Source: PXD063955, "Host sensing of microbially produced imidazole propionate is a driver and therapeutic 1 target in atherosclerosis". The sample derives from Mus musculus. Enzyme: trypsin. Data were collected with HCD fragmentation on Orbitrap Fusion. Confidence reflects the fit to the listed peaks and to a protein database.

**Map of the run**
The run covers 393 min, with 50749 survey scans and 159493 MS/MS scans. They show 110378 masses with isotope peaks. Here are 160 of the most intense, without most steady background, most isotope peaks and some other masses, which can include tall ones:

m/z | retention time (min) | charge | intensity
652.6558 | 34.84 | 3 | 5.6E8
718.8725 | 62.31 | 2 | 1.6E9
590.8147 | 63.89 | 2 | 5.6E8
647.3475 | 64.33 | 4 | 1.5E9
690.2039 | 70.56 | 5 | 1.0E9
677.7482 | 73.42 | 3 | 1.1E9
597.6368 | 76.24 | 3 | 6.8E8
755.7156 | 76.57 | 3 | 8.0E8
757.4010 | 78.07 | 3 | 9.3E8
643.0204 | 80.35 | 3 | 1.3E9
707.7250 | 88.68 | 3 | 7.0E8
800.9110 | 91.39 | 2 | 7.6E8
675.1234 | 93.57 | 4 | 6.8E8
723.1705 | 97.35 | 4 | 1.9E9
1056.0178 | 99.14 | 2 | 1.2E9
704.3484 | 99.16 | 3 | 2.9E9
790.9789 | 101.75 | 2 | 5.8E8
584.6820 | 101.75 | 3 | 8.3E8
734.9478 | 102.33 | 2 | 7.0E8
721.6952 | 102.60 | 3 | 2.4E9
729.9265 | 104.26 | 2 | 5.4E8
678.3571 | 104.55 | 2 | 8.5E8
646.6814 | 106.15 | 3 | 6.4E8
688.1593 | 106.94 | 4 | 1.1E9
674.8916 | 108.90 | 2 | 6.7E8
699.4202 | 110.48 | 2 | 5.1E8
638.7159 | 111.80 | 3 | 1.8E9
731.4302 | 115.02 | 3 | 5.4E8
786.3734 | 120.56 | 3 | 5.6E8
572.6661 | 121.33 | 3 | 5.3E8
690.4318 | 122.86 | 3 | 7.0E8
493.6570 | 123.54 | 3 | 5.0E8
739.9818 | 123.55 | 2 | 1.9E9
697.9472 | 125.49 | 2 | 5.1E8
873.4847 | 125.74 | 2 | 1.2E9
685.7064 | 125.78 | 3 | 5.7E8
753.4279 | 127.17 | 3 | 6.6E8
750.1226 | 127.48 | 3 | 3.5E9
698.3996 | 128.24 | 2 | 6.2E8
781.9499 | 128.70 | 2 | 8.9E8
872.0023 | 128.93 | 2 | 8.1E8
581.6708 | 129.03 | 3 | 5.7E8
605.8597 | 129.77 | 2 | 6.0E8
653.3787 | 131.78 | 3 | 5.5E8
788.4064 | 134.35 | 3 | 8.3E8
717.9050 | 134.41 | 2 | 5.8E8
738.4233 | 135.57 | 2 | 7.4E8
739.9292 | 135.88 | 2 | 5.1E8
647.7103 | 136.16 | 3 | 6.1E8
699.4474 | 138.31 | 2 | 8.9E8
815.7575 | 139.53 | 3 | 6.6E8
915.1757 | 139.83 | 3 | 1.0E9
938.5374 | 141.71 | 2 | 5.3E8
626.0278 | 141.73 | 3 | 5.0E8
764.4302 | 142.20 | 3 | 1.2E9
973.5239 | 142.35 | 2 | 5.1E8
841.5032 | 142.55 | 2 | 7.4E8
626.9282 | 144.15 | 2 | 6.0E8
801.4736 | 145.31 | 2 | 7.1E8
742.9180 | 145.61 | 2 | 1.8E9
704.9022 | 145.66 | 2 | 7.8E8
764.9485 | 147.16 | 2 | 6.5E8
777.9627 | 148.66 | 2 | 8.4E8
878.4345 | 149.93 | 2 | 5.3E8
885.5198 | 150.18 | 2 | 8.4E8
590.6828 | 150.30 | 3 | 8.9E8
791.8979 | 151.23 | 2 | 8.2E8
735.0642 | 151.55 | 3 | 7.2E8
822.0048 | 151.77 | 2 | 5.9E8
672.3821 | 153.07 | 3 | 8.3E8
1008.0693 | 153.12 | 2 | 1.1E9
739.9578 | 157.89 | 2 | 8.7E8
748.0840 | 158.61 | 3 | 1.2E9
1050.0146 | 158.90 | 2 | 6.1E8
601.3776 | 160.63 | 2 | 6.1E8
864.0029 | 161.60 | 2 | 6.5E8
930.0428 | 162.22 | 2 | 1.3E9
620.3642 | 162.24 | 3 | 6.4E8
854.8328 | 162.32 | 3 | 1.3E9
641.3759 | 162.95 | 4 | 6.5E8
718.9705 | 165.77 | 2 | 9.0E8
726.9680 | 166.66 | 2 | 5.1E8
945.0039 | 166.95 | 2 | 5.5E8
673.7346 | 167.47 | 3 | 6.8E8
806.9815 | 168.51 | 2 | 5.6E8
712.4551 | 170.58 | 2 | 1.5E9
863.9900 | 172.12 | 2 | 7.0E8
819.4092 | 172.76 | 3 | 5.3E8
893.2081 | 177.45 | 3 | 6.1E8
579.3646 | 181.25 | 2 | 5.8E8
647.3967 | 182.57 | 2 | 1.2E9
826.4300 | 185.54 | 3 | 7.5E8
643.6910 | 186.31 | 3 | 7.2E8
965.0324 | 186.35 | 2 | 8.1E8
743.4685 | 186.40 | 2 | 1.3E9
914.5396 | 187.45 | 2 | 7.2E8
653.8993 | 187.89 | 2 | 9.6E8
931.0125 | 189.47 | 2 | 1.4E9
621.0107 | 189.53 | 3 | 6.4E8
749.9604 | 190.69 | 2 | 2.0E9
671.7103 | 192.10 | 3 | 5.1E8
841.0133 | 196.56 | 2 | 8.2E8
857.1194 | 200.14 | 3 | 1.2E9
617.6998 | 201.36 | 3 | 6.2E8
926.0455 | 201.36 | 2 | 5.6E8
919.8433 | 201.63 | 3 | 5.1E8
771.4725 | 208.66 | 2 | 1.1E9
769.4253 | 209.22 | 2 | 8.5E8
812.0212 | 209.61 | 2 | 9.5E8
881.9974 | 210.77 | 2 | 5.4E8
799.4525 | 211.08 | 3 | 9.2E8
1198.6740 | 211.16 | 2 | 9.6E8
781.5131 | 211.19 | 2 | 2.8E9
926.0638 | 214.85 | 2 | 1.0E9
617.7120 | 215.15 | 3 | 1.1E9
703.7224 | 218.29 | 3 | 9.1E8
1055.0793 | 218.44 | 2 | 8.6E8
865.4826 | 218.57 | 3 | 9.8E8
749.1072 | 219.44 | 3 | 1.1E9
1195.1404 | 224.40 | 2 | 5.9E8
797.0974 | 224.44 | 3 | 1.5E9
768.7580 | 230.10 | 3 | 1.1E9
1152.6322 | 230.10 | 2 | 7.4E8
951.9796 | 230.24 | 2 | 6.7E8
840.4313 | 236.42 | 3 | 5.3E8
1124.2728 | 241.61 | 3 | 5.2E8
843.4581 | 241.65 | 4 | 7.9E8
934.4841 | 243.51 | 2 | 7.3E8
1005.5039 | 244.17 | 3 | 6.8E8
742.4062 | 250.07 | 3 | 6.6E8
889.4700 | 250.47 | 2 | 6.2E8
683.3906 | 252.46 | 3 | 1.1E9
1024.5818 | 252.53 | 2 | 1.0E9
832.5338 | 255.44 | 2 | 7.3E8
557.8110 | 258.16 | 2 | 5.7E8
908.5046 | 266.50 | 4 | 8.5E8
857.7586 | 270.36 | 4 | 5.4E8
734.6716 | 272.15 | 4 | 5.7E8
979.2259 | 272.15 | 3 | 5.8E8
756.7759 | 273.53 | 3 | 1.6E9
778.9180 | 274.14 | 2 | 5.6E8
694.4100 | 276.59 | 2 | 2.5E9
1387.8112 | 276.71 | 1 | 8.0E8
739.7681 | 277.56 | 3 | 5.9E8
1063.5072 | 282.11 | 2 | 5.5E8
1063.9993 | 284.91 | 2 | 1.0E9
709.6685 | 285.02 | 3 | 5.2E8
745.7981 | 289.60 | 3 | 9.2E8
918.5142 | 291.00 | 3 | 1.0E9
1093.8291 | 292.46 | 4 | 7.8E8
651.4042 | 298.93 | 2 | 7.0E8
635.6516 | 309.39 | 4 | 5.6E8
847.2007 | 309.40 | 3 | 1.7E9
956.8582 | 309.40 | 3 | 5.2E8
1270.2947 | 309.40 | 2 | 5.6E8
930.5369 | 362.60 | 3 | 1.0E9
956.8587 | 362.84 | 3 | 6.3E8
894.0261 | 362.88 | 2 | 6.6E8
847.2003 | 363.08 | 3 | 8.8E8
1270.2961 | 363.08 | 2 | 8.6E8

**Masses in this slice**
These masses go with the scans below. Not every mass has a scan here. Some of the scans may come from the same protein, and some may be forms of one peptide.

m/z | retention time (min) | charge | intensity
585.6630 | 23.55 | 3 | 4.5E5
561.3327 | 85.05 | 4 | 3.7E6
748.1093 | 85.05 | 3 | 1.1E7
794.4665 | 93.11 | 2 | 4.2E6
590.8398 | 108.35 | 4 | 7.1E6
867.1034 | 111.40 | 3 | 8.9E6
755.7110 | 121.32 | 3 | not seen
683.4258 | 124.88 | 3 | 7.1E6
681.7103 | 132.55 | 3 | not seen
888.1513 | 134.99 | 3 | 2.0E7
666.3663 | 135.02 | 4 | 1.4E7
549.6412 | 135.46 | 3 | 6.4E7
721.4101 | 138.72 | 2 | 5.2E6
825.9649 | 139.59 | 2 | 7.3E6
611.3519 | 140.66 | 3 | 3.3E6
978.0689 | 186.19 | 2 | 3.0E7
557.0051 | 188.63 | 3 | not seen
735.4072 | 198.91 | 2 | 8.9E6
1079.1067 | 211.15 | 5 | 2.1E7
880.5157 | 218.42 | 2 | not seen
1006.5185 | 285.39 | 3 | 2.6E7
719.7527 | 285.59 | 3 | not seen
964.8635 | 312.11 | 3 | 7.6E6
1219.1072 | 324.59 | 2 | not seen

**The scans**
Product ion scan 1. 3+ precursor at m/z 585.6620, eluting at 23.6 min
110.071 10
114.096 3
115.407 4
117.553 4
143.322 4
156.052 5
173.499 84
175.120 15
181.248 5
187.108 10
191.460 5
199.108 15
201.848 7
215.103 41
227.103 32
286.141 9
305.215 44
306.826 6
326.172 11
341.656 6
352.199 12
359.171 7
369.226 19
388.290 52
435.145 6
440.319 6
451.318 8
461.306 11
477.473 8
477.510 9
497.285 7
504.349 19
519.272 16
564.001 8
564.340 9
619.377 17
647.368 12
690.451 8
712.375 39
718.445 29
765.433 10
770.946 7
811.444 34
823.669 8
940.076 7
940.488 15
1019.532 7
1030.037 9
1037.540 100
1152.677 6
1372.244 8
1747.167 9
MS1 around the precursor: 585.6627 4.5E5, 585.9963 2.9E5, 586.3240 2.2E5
Best match: VDAK[TMTpro]PEVQSQPPR, confident, 99%
Ions assigned:
y1	175.120
a2	187.108
int PE-CO	199.108
b2	215.103
int PE	227.103
b3	286.141
tag ion	305.215
int PEV	326.172
y3-NH3	352.199
y3	369.226
y4	497.285
int AK[TMTpro]	504.349
y9^2	519.272
int DAK[TMTpro]	619.377
a4	690.451
y6	712.375
b4	718.445
y11^2	770.946
y7	811.444
y8	940.488
y9-H2O	1019.532
y9	1037.540

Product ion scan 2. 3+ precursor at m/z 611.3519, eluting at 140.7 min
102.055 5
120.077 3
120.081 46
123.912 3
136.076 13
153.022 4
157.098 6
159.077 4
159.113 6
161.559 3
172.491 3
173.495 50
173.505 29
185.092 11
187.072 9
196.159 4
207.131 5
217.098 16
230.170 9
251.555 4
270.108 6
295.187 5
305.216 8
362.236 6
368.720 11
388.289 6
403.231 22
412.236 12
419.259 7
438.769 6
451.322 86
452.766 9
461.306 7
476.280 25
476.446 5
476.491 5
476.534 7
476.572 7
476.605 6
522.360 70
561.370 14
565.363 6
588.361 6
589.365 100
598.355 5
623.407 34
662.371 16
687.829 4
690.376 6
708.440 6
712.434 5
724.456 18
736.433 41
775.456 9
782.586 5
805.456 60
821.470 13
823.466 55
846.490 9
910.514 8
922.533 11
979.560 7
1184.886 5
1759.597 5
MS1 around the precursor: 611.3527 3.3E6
Best match: [TMTpro]-GGGLFSVGETTAK[TMTpro], confident, 99%
Ions assigned:
immonium E	102.055
immonium F	120.081
int VG	157.098
int GE-CO	159.077
int GE	187.072
tag ion	305.216
b1	362.236
b2	419.259
y1	451.322
b3	476.280
y2	522.360
a4	561.370
b4	589.365
y3	623.407
a5	708.440
y4	724.456
b5	736.433
b6-H2O	805.456
b6	823.466
y6	910.514
b7	922.533
b8	979.560

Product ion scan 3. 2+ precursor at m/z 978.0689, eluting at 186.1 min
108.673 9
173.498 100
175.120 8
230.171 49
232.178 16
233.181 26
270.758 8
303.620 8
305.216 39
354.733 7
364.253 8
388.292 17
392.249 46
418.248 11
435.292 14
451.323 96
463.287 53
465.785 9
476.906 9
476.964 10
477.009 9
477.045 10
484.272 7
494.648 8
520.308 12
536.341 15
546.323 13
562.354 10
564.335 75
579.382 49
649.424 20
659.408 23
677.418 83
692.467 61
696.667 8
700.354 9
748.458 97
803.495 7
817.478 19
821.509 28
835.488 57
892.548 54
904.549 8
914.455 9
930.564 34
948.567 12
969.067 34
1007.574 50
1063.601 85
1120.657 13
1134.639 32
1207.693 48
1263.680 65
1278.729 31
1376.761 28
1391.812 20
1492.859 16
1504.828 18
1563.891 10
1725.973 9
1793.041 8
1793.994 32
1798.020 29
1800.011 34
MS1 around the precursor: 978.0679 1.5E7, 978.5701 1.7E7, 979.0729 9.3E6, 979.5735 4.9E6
Best match: [TMTpro]-SATLASIDAELQK[TMTpro], confident, 99%
Ions assigned:
tag ion	305.216
a1	364.253
b1	392.249
a2	435.292
y1	451.323
b2	463.287
a3	536.341
b3-H2O	546.323
y2-NH3	562.354
b3	564.335
y2	579.382
a4	649.424
b4-H2O	659.408
b4	677.418
y3	692.467
b5	748.458
y4-H2O	803.495
b6-H2O	817.478
y4	821.509
b6	835.488
y5	892.548
b7-H2O	930.564
b7	948.567
prec-H2O^2	969.067
y6	1007.574
b8	1063.601
y7	1120.657
b9	1134.639
y8	1207.693
b10	1263.680
y9	1278.729
b11	1376.761
y10	1391.812
y11	1492.859
b12	1504.828
y12	1563.891

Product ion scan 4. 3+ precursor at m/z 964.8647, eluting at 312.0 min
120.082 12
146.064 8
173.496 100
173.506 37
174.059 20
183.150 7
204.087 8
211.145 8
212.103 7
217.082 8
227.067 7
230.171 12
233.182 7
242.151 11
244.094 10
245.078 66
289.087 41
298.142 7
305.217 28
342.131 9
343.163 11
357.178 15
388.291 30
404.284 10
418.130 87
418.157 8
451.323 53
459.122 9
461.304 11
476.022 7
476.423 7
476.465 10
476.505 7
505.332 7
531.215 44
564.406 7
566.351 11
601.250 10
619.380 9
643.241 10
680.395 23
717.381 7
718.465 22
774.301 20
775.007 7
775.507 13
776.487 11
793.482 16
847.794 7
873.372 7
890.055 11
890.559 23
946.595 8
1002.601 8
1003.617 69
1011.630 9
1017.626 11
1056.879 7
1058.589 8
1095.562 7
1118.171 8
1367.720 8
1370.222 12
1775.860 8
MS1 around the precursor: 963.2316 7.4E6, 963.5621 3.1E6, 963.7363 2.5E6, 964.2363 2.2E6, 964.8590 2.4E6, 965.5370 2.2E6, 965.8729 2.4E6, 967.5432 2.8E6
Best match: [Acetyl]-MDELQDVQLTEIK[TMTpro]PLLNDK[TMTpro], confident, 99%
Ions assigned:
a1	146.064
b1	174.059
int PL-CO	183.150
int PL	211.145
int DE-CO	217.082
int DE-H2O	227.067
int LQ	242.151
int QD	244.094
int DE	245.078
b2	289.087
tag ion	305.217
int QDV	343.163
int LQD	357.178
b3	418.130
y1	451.323
b4	531.215
y2	566.351
y3	680.395
y7^2	718.465
b6	774.301
y8^2	775.007
y8^2 iso1	775.507
int TEIK[TMTpro]	776.487
y4	793.482
b7	873.372
y10^2	890.055
y10^2 iso1	890.559
y11^2	946.595
y6	1003.617

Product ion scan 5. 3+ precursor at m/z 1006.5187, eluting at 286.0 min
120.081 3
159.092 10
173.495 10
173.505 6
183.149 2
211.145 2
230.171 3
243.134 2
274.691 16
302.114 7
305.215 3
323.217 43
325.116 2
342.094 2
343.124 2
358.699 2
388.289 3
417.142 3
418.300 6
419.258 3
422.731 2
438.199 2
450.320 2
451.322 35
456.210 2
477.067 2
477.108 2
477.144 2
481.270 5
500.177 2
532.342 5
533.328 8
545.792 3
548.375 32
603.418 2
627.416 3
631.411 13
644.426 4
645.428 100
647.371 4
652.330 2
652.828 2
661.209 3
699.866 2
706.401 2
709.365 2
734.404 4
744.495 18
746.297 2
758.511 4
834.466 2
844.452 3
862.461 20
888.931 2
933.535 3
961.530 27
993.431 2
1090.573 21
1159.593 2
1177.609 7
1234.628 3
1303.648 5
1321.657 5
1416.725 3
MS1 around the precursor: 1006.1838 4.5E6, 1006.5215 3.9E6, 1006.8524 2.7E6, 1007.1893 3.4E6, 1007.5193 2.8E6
Best match: no confident match

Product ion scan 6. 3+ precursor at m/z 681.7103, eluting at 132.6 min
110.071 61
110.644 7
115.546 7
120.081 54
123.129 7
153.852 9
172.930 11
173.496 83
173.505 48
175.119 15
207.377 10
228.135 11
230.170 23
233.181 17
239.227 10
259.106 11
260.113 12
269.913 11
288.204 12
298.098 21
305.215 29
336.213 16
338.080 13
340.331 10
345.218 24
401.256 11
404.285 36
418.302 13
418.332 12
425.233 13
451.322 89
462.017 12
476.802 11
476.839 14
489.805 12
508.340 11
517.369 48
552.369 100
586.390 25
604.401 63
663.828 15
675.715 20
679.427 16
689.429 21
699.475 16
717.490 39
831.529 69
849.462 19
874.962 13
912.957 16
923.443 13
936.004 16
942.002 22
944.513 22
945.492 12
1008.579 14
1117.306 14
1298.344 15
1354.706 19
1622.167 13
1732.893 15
Best match: [TMTpro]-VLSLNFSEC[Carbamidomethyl]HTK[TMTpro], confident, 99%
Ions assigned:
immonium H	110.071
immonium F	120.081
int LN	228.135
int C[Carbamidomethyl]H	298.098
tag ion	305.215
y3-H2O^2	336.213
y3^2	345.218
b1	404.285
y4^2	425.233
y1	451.322
b2	517.369
y2	552.369
b3-H2O	586.390
b3	604.401
y8^2	663.828
prec-H2O^3	675.715
y3	689.429
b4-H2O	699.475
b4	717.490
b5	831.529
y4	849.462
b9	1354.706

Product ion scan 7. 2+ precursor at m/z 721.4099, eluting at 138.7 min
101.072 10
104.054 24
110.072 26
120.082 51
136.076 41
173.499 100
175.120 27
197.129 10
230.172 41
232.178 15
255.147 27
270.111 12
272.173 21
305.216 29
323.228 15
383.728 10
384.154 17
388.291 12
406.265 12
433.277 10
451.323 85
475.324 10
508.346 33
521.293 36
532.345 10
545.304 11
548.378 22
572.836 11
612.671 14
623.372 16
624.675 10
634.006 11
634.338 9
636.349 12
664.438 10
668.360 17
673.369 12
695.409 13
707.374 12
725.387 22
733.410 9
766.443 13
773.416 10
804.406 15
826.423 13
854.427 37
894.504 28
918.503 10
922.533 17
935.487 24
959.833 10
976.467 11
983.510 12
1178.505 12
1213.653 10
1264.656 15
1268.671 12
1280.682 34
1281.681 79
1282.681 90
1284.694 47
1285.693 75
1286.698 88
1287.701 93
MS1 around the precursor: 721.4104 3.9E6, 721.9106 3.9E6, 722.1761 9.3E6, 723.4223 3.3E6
Best match: [TMTpro]-GLGYAQYLPR, fairly confident, 90%
Ions assigned:
immonium Q	101.072
immonium Y	136.076
y1	175.120
y2-NH3	255.147
y2	272.173
tag ion	305.216
b2	475.324
b3	532.345
b4	695.409
b5	766.443
b6	894.504

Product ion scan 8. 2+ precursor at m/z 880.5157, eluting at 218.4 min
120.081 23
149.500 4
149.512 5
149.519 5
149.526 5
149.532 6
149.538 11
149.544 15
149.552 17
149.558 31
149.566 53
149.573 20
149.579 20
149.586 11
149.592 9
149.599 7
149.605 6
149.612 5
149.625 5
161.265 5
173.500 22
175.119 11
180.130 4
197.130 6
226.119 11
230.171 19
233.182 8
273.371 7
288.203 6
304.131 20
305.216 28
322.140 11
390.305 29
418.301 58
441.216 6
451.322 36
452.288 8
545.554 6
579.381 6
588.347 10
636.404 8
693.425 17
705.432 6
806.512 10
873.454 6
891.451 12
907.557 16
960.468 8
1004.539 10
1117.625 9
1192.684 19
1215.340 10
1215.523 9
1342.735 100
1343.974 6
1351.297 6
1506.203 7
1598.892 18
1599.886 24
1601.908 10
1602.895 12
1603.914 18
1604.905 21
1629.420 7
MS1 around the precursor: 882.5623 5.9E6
Best match: [TMTpro]-LPQLLSSESVNLR, confident, 99%
Ions assigned:
y1	175.119
y2	288.203
tag ion	305.216
a1	390.305
b1	418.301
int PQLL	452.288
y5	588.347
y8	891.451
y9	1004.539
y10	1117.625
y12	1342.735

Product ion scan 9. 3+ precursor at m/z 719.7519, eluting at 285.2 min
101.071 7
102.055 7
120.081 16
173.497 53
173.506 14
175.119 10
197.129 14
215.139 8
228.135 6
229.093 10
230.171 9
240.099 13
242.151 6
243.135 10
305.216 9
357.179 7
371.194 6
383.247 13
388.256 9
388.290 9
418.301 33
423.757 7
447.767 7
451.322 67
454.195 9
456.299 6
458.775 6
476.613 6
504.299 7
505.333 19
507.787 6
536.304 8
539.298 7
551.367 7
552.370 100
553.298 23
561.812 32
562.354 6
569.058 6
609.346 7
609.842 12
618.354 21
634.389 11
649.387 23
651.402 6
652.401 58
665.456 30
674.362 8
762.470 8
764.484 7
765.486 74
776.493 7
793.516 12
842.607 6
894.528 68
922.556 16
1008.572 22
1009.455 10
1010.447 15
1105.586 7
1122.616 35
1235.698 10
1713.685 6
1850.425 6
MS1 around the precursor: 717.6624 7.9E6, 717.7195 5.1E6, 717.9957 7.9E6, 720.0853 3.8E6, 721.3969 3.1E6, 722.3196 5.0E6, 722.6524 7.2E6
Best match: [TMTpro]-ISFLENNLEQLTK[TMTpro], confident, 99%
Ions assigned:
immonium Q	101.071
immonium E	102.055
immonium F	120.081
int LT-H2O	197.129
int LT	215.139
int NL	228.135
int NN	229.093
int QL	242.151
int LE	243.135
tag ion	305.216
int LEN	357.179
int LEQ	371.194
y4-H2O^2	388.256
b1	418.301
y1	451.322
b2	505.333
y2	552.370
b3-H2O	634.389
b3	652.401
y3	665.456
b4	765.486
y4-NH3	776.493
y4	793.516
b5	894.528
y5	922.556
b6	1008.572
b7-NH3	1105.586
b7	1122.616
b8	1235.698

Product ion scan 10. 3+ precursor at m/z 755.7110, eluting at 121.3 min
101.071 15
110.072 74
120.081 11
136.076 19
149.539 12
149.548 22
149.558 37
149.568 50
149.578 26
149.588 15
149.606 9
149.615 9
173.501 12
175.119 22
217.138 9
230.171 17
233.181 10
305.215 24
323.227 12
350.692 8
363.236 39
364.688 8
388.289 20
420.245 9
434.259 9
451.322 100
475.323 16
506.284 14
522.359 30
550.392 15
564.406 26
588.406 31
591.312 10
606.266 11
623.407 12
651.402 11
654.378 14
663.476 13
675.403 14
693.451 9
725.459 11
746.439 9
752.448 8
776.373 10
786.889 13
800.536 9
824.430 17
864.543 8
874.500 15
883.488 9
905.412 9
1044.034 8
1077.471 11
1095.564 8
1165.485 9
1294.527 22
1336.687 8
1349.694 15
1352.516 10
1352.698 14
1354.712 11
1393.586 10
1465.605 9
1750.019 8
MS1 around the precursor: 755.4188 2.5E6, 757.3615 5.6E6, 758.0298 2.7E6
Best match: [TMTpro]-AVLHFVEGGEC[Carbamidomethyl]EEETVR, fairly confident, 90%
Ions assigned:
immonium H	110.072
immonium F	120.081
y1	175.119
tag ion	305.215
b4^2	363.236
b2	475.323
b3	588.406
b4	725.459
y10	1165.485
y11	1294.527
y12	1393.586

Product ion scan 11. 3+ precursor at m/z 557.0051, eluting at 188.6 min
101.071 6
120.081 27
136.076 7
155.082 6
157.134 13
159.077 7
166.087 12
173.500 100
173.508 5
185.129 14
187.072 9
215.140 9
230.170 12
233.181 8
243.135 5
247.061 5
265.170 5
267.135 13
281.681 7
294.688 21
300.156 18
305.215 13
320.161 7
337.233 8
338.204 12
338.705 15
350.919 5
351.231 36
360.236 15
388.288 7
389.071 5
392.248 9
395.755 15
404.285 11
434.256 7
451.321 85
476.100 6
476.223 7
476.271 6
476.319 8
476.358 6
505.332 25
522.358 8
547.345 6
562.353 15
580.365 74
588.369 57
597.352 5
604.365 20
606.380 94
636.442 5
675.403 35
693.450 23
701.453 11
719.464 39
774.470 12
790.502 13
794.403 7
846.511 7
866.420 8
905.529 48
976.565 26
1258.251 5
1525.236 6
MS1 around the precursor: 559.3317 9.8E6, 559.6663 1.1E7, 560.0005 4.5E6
Best match: [TMTpro]-SLTLADALEK[TMTpro], confident, 99%
Ions assigned:
int LA-CO	157.134
int AD-CO	159.077
int LA	185.129
int AD	187.072
int LT	215.140
int LE	243.135
y2-H2O^2	281.681
int LAD	300.156
tag ion	305.215
b1	392.248
y1	451.321
b2	505.332
y2-H2O	562.353
y2	580.365
b3-H2O	588.369
b3	606.380
y3	693.450
b4-H2O	701.453
b4	719.464
b5	790.502
b6	905.529
b7	976.565

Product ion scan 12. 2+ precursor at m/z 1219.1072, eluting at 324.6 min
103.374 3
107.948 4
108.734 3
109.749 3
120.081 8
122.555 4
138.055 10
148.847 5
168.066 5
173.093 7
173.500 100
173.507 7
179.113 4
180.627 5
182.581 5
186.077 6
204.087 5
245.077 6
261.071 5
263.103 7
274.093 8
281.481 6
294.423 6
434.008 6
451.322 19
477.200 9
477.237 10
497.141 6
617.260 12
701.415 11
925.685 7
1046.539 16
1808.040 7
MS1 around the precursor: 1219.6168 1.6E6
Best match: unidentified

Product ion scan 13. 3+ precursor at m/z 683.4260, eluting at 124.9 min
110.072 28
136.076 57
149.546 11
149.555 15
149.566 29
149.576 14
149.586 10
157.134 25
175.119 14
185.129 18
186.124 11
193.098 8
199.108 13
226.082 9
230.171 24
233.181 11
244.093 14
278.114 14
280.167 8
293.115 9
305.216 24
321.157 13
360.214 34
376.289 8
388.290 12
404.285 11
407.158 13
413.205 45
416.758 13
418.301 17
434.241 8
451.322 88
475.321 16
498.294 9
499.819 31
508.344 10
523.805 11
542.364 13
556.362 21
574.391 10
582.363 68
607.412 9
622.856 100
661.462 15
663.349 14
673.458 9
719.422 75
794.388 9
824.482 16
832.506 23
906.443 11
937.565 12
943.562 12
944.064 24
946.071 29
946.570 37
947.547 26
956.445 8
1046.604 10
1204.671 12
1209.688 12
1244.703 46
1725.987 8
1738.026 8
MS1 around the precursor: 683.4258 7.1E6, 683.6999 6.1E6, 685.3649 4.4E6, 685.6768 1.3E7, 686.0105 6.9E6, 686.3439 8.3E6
Best match: [TMTpro]-K[TMTpro]FNILGTNTK[TMTpro], fairly confident, 90%
Ions assigned:
tag ion	305.216
y1	451.322
b3^2	499.819
b4^2	556.362
y5	824.482
y6	937.565

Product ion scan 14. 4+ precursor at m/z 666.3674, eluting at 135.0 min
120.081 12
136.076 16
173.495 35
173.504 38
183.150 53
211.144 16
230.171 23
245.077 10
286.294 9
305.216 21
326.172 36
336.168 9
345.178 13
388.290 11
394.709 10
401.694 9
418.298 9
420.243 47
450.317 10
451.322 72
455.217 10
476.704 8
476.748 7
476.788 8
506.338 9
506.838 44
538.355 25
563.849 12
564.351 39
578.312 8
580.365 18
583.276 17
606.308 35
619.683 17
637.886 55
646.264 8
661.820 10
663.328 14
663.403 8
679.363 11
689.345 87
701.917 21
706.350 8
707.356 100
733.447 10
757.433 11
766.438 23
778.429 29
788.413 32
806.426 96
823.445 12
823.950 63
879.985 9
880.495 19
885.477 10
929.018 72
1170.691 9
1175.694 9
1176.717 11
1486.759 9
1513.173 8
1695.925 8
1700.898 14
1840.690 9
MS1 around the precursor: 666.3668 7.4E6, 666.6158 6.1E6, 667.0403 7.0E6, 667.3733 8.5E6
Best match: [TMTpro]-N[Deamidated]GETVPIDEQFDK[TMTpro]EK[TMTpro], confident, 99%
Ions assigned:
immonium F	120.081
int PI-CO	183.150
int PI	211.144
int DE	245.077
tag ion	305.216
int PID	326.172
b1	420.243
y1	451.322
int PIDE	455.217
y3^2	506.838
y4^2	564.351
a3	578.312
y2	580.365
int PIDEQ	583.276
b3	606.308
y10^3	619.683
y5^2	637.886
a4	679.363
b4-H2O	689.345
y6^2	701.917
b4	707.356
y7-H2O^2	757.433
y7^2	766.438
a5	778.429
b5-H2O	788.413
b5	806.426
y8^2	823.950
y9^2	880.495
y10^2	929.018

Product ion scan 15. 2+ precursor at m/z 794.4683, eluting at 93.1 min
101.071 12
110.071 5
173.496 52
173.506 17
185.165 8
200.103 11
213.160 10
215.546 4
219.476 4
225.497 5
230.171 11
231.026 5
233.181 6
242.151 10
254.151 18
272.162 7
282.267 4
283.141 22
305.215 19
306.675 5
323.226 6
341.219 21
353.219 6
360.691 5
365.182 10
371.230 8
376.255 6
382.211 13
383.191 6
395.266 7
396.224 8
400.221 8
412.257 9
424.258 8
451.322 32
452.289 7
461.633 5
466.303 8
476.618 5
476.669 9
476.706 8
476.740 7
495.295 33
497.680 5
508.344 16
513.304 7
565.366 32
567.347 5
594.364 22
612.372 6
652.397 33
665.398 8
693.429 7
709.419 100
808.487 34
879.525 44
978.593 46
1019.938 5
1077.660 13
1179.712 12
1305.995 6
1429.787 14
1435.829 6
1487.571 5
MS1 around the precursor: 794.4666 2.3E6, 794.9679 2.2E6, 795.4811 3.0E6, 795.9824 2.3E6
Best match: [TMTpro]-FSLVQGSNK[TMTpro], tentative, 40%; none of these, tentative, 60%
Ions assigned:
immonium Q	101.071
tag ion	305.215
int LVQ	341.219
y1	451.322
b1	452.289
y2	565.366
b3	652.397
y4	709.419
b5	879.525

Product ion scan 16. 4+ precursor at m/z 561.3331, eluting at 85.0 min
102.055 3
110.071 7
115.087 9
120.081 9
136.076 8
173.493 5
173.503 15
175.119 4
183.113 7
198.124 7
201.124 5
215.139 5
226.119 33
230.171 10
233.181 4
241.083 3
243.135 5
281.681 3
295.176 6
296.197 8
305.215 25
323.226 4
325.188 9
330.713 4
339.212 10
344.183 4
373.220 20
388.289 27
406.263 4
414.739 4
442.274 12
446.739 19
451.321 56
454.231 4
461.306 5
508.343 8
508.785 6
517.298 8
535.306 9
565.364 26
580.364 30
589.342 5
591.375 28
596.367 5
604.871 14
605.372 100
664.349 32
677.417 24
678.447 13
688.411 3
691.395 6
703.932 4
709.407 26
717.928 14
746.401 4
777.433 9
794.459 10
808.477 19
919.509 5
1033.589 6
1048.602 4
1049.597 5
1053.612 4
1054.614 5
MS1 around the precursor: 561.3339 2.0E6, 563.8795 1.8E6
Best match: [TMTpro]-TEELK[TMTpro]PQVEEK[TMTpro], confident, 99%
Ions assigned:
immonium E	102.055
int PQ-CO	198.124
int EL-CO	215.139
int PQ	226.119
int EL	243.135
y2-H2O^2	281.681
tag ion	305.215
int PQV	325.188
b1	406.263
y1	451.321
int PQVE	454.231
y6-NH3^2	508.785
y6^2	517.298
b2	535.306
y2	580.364
b5-H2O^2	596.367
b5^2	605.372
b3	664.349
y3-H2O	691.395
y3	709.407
b7^2	717.928
b4	777.433
y4	808.477
y5-NH3	919.509
y6	1033.589

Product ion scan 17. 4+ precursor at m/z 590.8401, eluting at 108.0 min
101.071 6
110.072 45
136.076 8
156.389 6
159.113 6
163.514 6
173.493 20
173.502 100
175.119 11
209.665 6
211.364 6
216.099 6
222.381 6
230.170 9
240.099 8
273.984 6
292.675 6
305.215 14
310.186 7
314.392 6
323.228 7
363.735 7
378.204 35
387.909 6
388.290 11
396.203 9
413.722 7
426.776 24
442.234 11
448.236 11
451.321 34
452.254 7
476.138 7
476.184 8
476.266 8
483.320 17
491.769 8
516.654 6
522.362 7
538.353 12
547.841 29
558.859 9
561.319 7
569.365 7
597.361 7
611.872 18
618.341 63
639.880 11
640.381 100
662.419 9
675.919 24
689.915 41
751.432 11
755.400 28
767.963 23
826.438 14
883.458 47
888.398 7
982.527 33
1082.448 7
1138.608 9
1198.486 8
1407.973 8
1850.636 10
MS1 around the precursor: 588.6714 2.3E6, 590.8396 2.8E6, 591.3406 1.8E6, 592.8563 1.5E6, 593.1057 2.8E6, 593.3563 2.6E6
Best match: [TMTpro]-K[TMTpro]DLEQGVVGAHGLLC[Carbamidomethyl]R, confident, 99%
Ions assigned:
immonium Q	101.071
immonium H	110.072
y1	175.119
tag ion	305.215
y6^2	378.204
y7^2	413.722
b2^2	426.776
y8^2	442.234
y3	448.236
b3^2	483.320
y9^2	491.769
b4^2	547.841
y4	561.319
b5^2	611.872
y5	618.341
b6^2	640.381
b7^2	689.915
y6	755.400
b9^2	767.963
y7	826.438
y8	883.458
y9	982.527

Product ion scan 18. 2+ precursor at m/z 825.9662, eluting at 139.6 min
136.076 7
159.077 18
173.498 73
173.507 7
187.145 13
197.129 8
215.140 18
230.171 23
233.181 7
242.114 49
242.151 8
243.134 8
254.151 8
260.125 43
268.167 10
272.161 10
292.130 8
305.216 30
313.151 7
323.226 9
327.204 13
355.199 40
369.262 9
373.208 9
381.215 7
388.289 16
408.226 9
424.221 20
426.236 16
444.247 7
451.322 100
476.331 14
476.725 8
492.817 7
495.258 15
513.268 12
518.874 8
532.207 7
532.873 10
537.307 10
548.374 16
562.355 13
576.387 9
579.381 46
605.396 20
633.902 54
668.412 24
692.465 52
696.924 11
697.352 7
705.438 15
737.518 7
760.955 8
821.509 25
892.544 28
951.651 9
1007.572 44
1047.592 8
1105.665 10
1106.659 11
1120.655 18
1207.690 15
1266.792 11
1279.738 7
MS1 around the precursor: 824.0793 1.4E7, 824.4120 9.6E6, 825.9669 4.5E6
Relative to scan 3, this peptide measures about 304.21 Da lighter. Shared peaks include scan 3's y1, y2, y3, y4, y5, y6, y7 and y8. Moved by the same mass: scan 3's b2 to 159.077, b3 to 260.125, b4 to 373.208, b5 to 444.247.
Best match: SATLASIDAELQK[TMTpro], confident, 99%
Ions assigned:
b2	159.077
int TL-CO	187.145
int TL-H2O	197.129
int TL	215.140
b3-H2O	242.114
int LQ	242.151
int EL	243.134
int LAS-H2O	254.151
b3	260.125
int LAS	272.161
tag ion	305.216
b4-H2O	355.199
b4	373.208
b5-H2O	426.236
b5	444.247
y1	451.322
b6-H2O	513.268
y2-NH3	562.355
y2	579.381
y3	692.465
y4	821.509
y5	892.544
y6	1007.572
y7	1120.655
y8	1207.690

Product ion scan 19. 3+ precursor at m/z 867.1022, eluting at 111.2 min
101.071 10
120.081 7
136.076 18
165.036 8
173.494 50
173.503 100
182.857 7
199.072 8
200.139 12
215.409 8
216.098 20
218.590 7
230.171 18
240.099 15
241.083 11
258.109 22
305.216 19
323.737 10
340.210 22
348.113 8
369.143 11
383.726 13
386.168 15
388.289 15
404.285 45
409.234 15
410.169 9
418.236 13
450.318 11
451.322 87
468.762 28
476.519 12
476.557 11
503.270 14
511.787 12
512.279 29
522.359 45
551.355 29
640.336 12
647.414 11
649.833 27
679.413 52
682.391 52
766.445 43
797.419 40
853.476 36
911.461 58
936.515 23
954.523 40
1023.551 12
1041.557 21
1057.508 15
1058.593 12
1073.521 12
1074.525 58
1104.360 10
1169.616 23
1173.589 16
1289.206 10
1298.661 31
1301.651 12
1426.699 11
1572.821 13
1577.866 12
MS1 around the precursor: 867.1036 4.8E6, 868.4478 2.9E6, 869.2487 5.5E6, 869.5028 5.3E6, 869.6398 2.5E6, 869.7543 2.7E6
Best match: [TMTpro]-VFQSSTSQEQVYNDC[Carbamidomethyl]AK[TMTpro], confident, 99%
Ions assigned:
immonium Q	101.071
immonium F	120.081
immonium Y	136.076
int QS	216.098
int QE-H2O	240.099
int QE	258.109
tag ion	305.216
int QEQ	386.168
b1	404.285
y1	451.322
y2	522.359
b2	551.355
b3	679.413
y3	682.391
b4	766.445
y4	797.419
b5	853.476
y5	911.461
b6-H2O	936.515
b6	954.523
b7-H2O	1023.551
b7	1041.557
y6-NH3	1057.508
y6	1074.525
b8	1169.616
y7	1173.589
b9	1298.661
y8	1301.651

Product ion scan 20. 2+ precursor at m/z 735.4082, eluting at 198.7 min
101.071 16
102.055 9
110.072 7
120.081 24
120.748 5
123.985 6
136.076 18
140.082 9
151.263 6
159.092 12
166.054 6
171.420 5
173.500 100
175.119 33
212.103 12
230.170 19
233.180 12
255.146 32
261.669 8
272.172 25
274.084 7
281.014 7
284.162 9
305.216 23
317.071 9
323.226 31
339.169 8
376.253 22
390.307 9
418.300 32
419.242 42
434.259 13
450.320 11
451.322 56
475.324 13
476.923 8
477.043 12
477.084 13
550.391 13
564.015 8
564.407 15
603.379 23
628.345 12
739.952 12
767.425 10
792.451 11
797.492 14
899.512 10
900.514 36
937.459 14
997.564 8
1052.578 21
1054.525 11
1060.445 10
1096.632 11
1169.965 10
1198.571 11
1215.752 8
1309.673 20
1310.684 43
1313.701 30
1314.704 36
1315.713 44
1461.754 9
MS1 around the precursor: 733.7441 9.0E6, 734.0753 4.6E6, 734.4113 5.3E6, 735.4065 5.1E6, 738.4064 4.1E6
Best match: [TMTpro]-LGQVSFDFPR, confident, 98%
Ions assigned:
immonium Q	101.071
immonium F	120.081
y1	175.119
y2-NH3	255.146
y2	272.172
tag ion	305.216
a1	390.307
b1	418.300
y3	419.242
b2	475.324
b3	603.379

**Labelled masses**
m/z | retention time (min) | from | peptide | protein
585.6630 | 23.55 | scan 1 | VDAK[TMTpro]PEVQSQPPR | G3bp2
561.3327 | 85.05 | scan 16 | [TMTpro]-TEELK[TMTpro]PQVEEK[TMTpro] | G3bp2
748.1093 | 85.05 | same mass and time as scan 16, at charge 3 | [TMTpro]-TEELK[TMTpro]PQVEEK[TMTpro] | G3bp2
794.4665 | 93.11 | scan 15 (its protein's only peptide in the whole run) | [TMTpro]-FSLVQGSNK[TMTpro] (only a guess) | Skil, if the peptide is right (rests on one peptide)
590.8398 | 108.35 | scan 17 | [TMTpro]-K[TMTpro]DLEQGVVGAHGLLC[Carbamidomethyl]R | Grhpr
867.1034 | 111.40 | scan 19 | [TMTpro]-VFQSSTSQEQVYNDC[Carbamidomethyl]AK[TMTpro] | Kif5b
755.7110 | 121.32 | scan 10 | [TMTpro]-AVLHFVEGGEC[Carbamidomethyl]EEETVR | Ifrd2
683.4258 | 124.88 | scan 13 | [TMTpro]-K[TMTpro]FNILGTNTK[TMTpro] | Stat3
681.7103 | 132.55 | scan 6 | [TMTpro]-VLSLNFSEC[Carbamidomethyl]HTK[TMTpro] | G3bp2
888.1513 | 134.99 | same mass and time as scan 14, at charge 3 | [TMTpro]-N[Deamidated]GETVPIDEQFDK[TMTpro]EK[TMTpro] | Kif5b
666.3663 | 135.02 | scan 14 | [TMTpro]-N[Deamidated]GETVPIDEQFDK[TMTpro]EK[TMTpro] | Kif5b
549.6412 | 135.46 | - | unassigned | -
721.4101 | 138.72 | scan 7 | [TMTpro]-GLGYAQYLPR | Afg3l1
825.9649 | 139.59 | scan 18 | SATLASIDAELQK[TMTpro] | Kif5b
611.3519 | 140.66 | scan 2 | [TMTpro]-GGGLFSVGETTAK[TMTpro] | Afg3l1
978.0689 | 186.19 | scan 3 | [TMTpro]-SATLASIDAELQK[TMTpro] | Kif5b
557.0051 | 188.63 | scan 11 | [TMTpro]-SLTLADALEK[TMTpro] | Ifrd2
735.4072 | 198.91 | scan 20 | [TMTpro]-LGQVSFDFPR | Afg3l1
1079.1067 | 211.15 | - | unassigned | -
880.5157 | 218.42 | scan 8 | [TMTpro]-LPQLLSSESVNLR | Ifrd2
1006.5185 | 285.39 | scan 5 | unassigned | -
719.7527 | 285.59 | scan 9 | [TMTpro]-ISFLENNLEQLTK[TMTpro] | Kif5b (or a close relative)
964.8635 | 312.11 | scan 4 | [Acetyl]-MDELQDVQLTEIK[TMTpro]PLLNDK[TMTpro] | Ndrg3
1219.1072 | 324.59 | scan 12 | unassigned | -

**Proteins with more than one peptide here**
- Scans 1, 6 and 16: 3 peptides of Ras GTPase-activating protein-binding protein 2 (G3bp2, P97379). These scans cover residues 65-76, 206-216 and 278-290 of its 482 residues.
- Scans 2, 7 and 20: 3 peptides of Mitochondrial inner membrane m-AAA protease component AFG3L1 (Afg3l1, Q920A7). These scans cover residues 277-289, 594-603 and 662-671 of its 789 residues.
- Scans 3, 9, 14, 18 and 19: 4 peptides of Kinesin-1 heavy chain (Kif5b, Q61768). These scans cover residues 51-67, 370-384, 527-539 and 832-844 of its 963 residues. 1 of the peptides could also come from a close relative.
- Scans 8, 10 and 11: 3 peptides of Interferon-related developmental regulator 2 (Ifrd2, Q9D8U0). These scans cover residues 116-125, 264-276 and 334-350 of its 441 residues.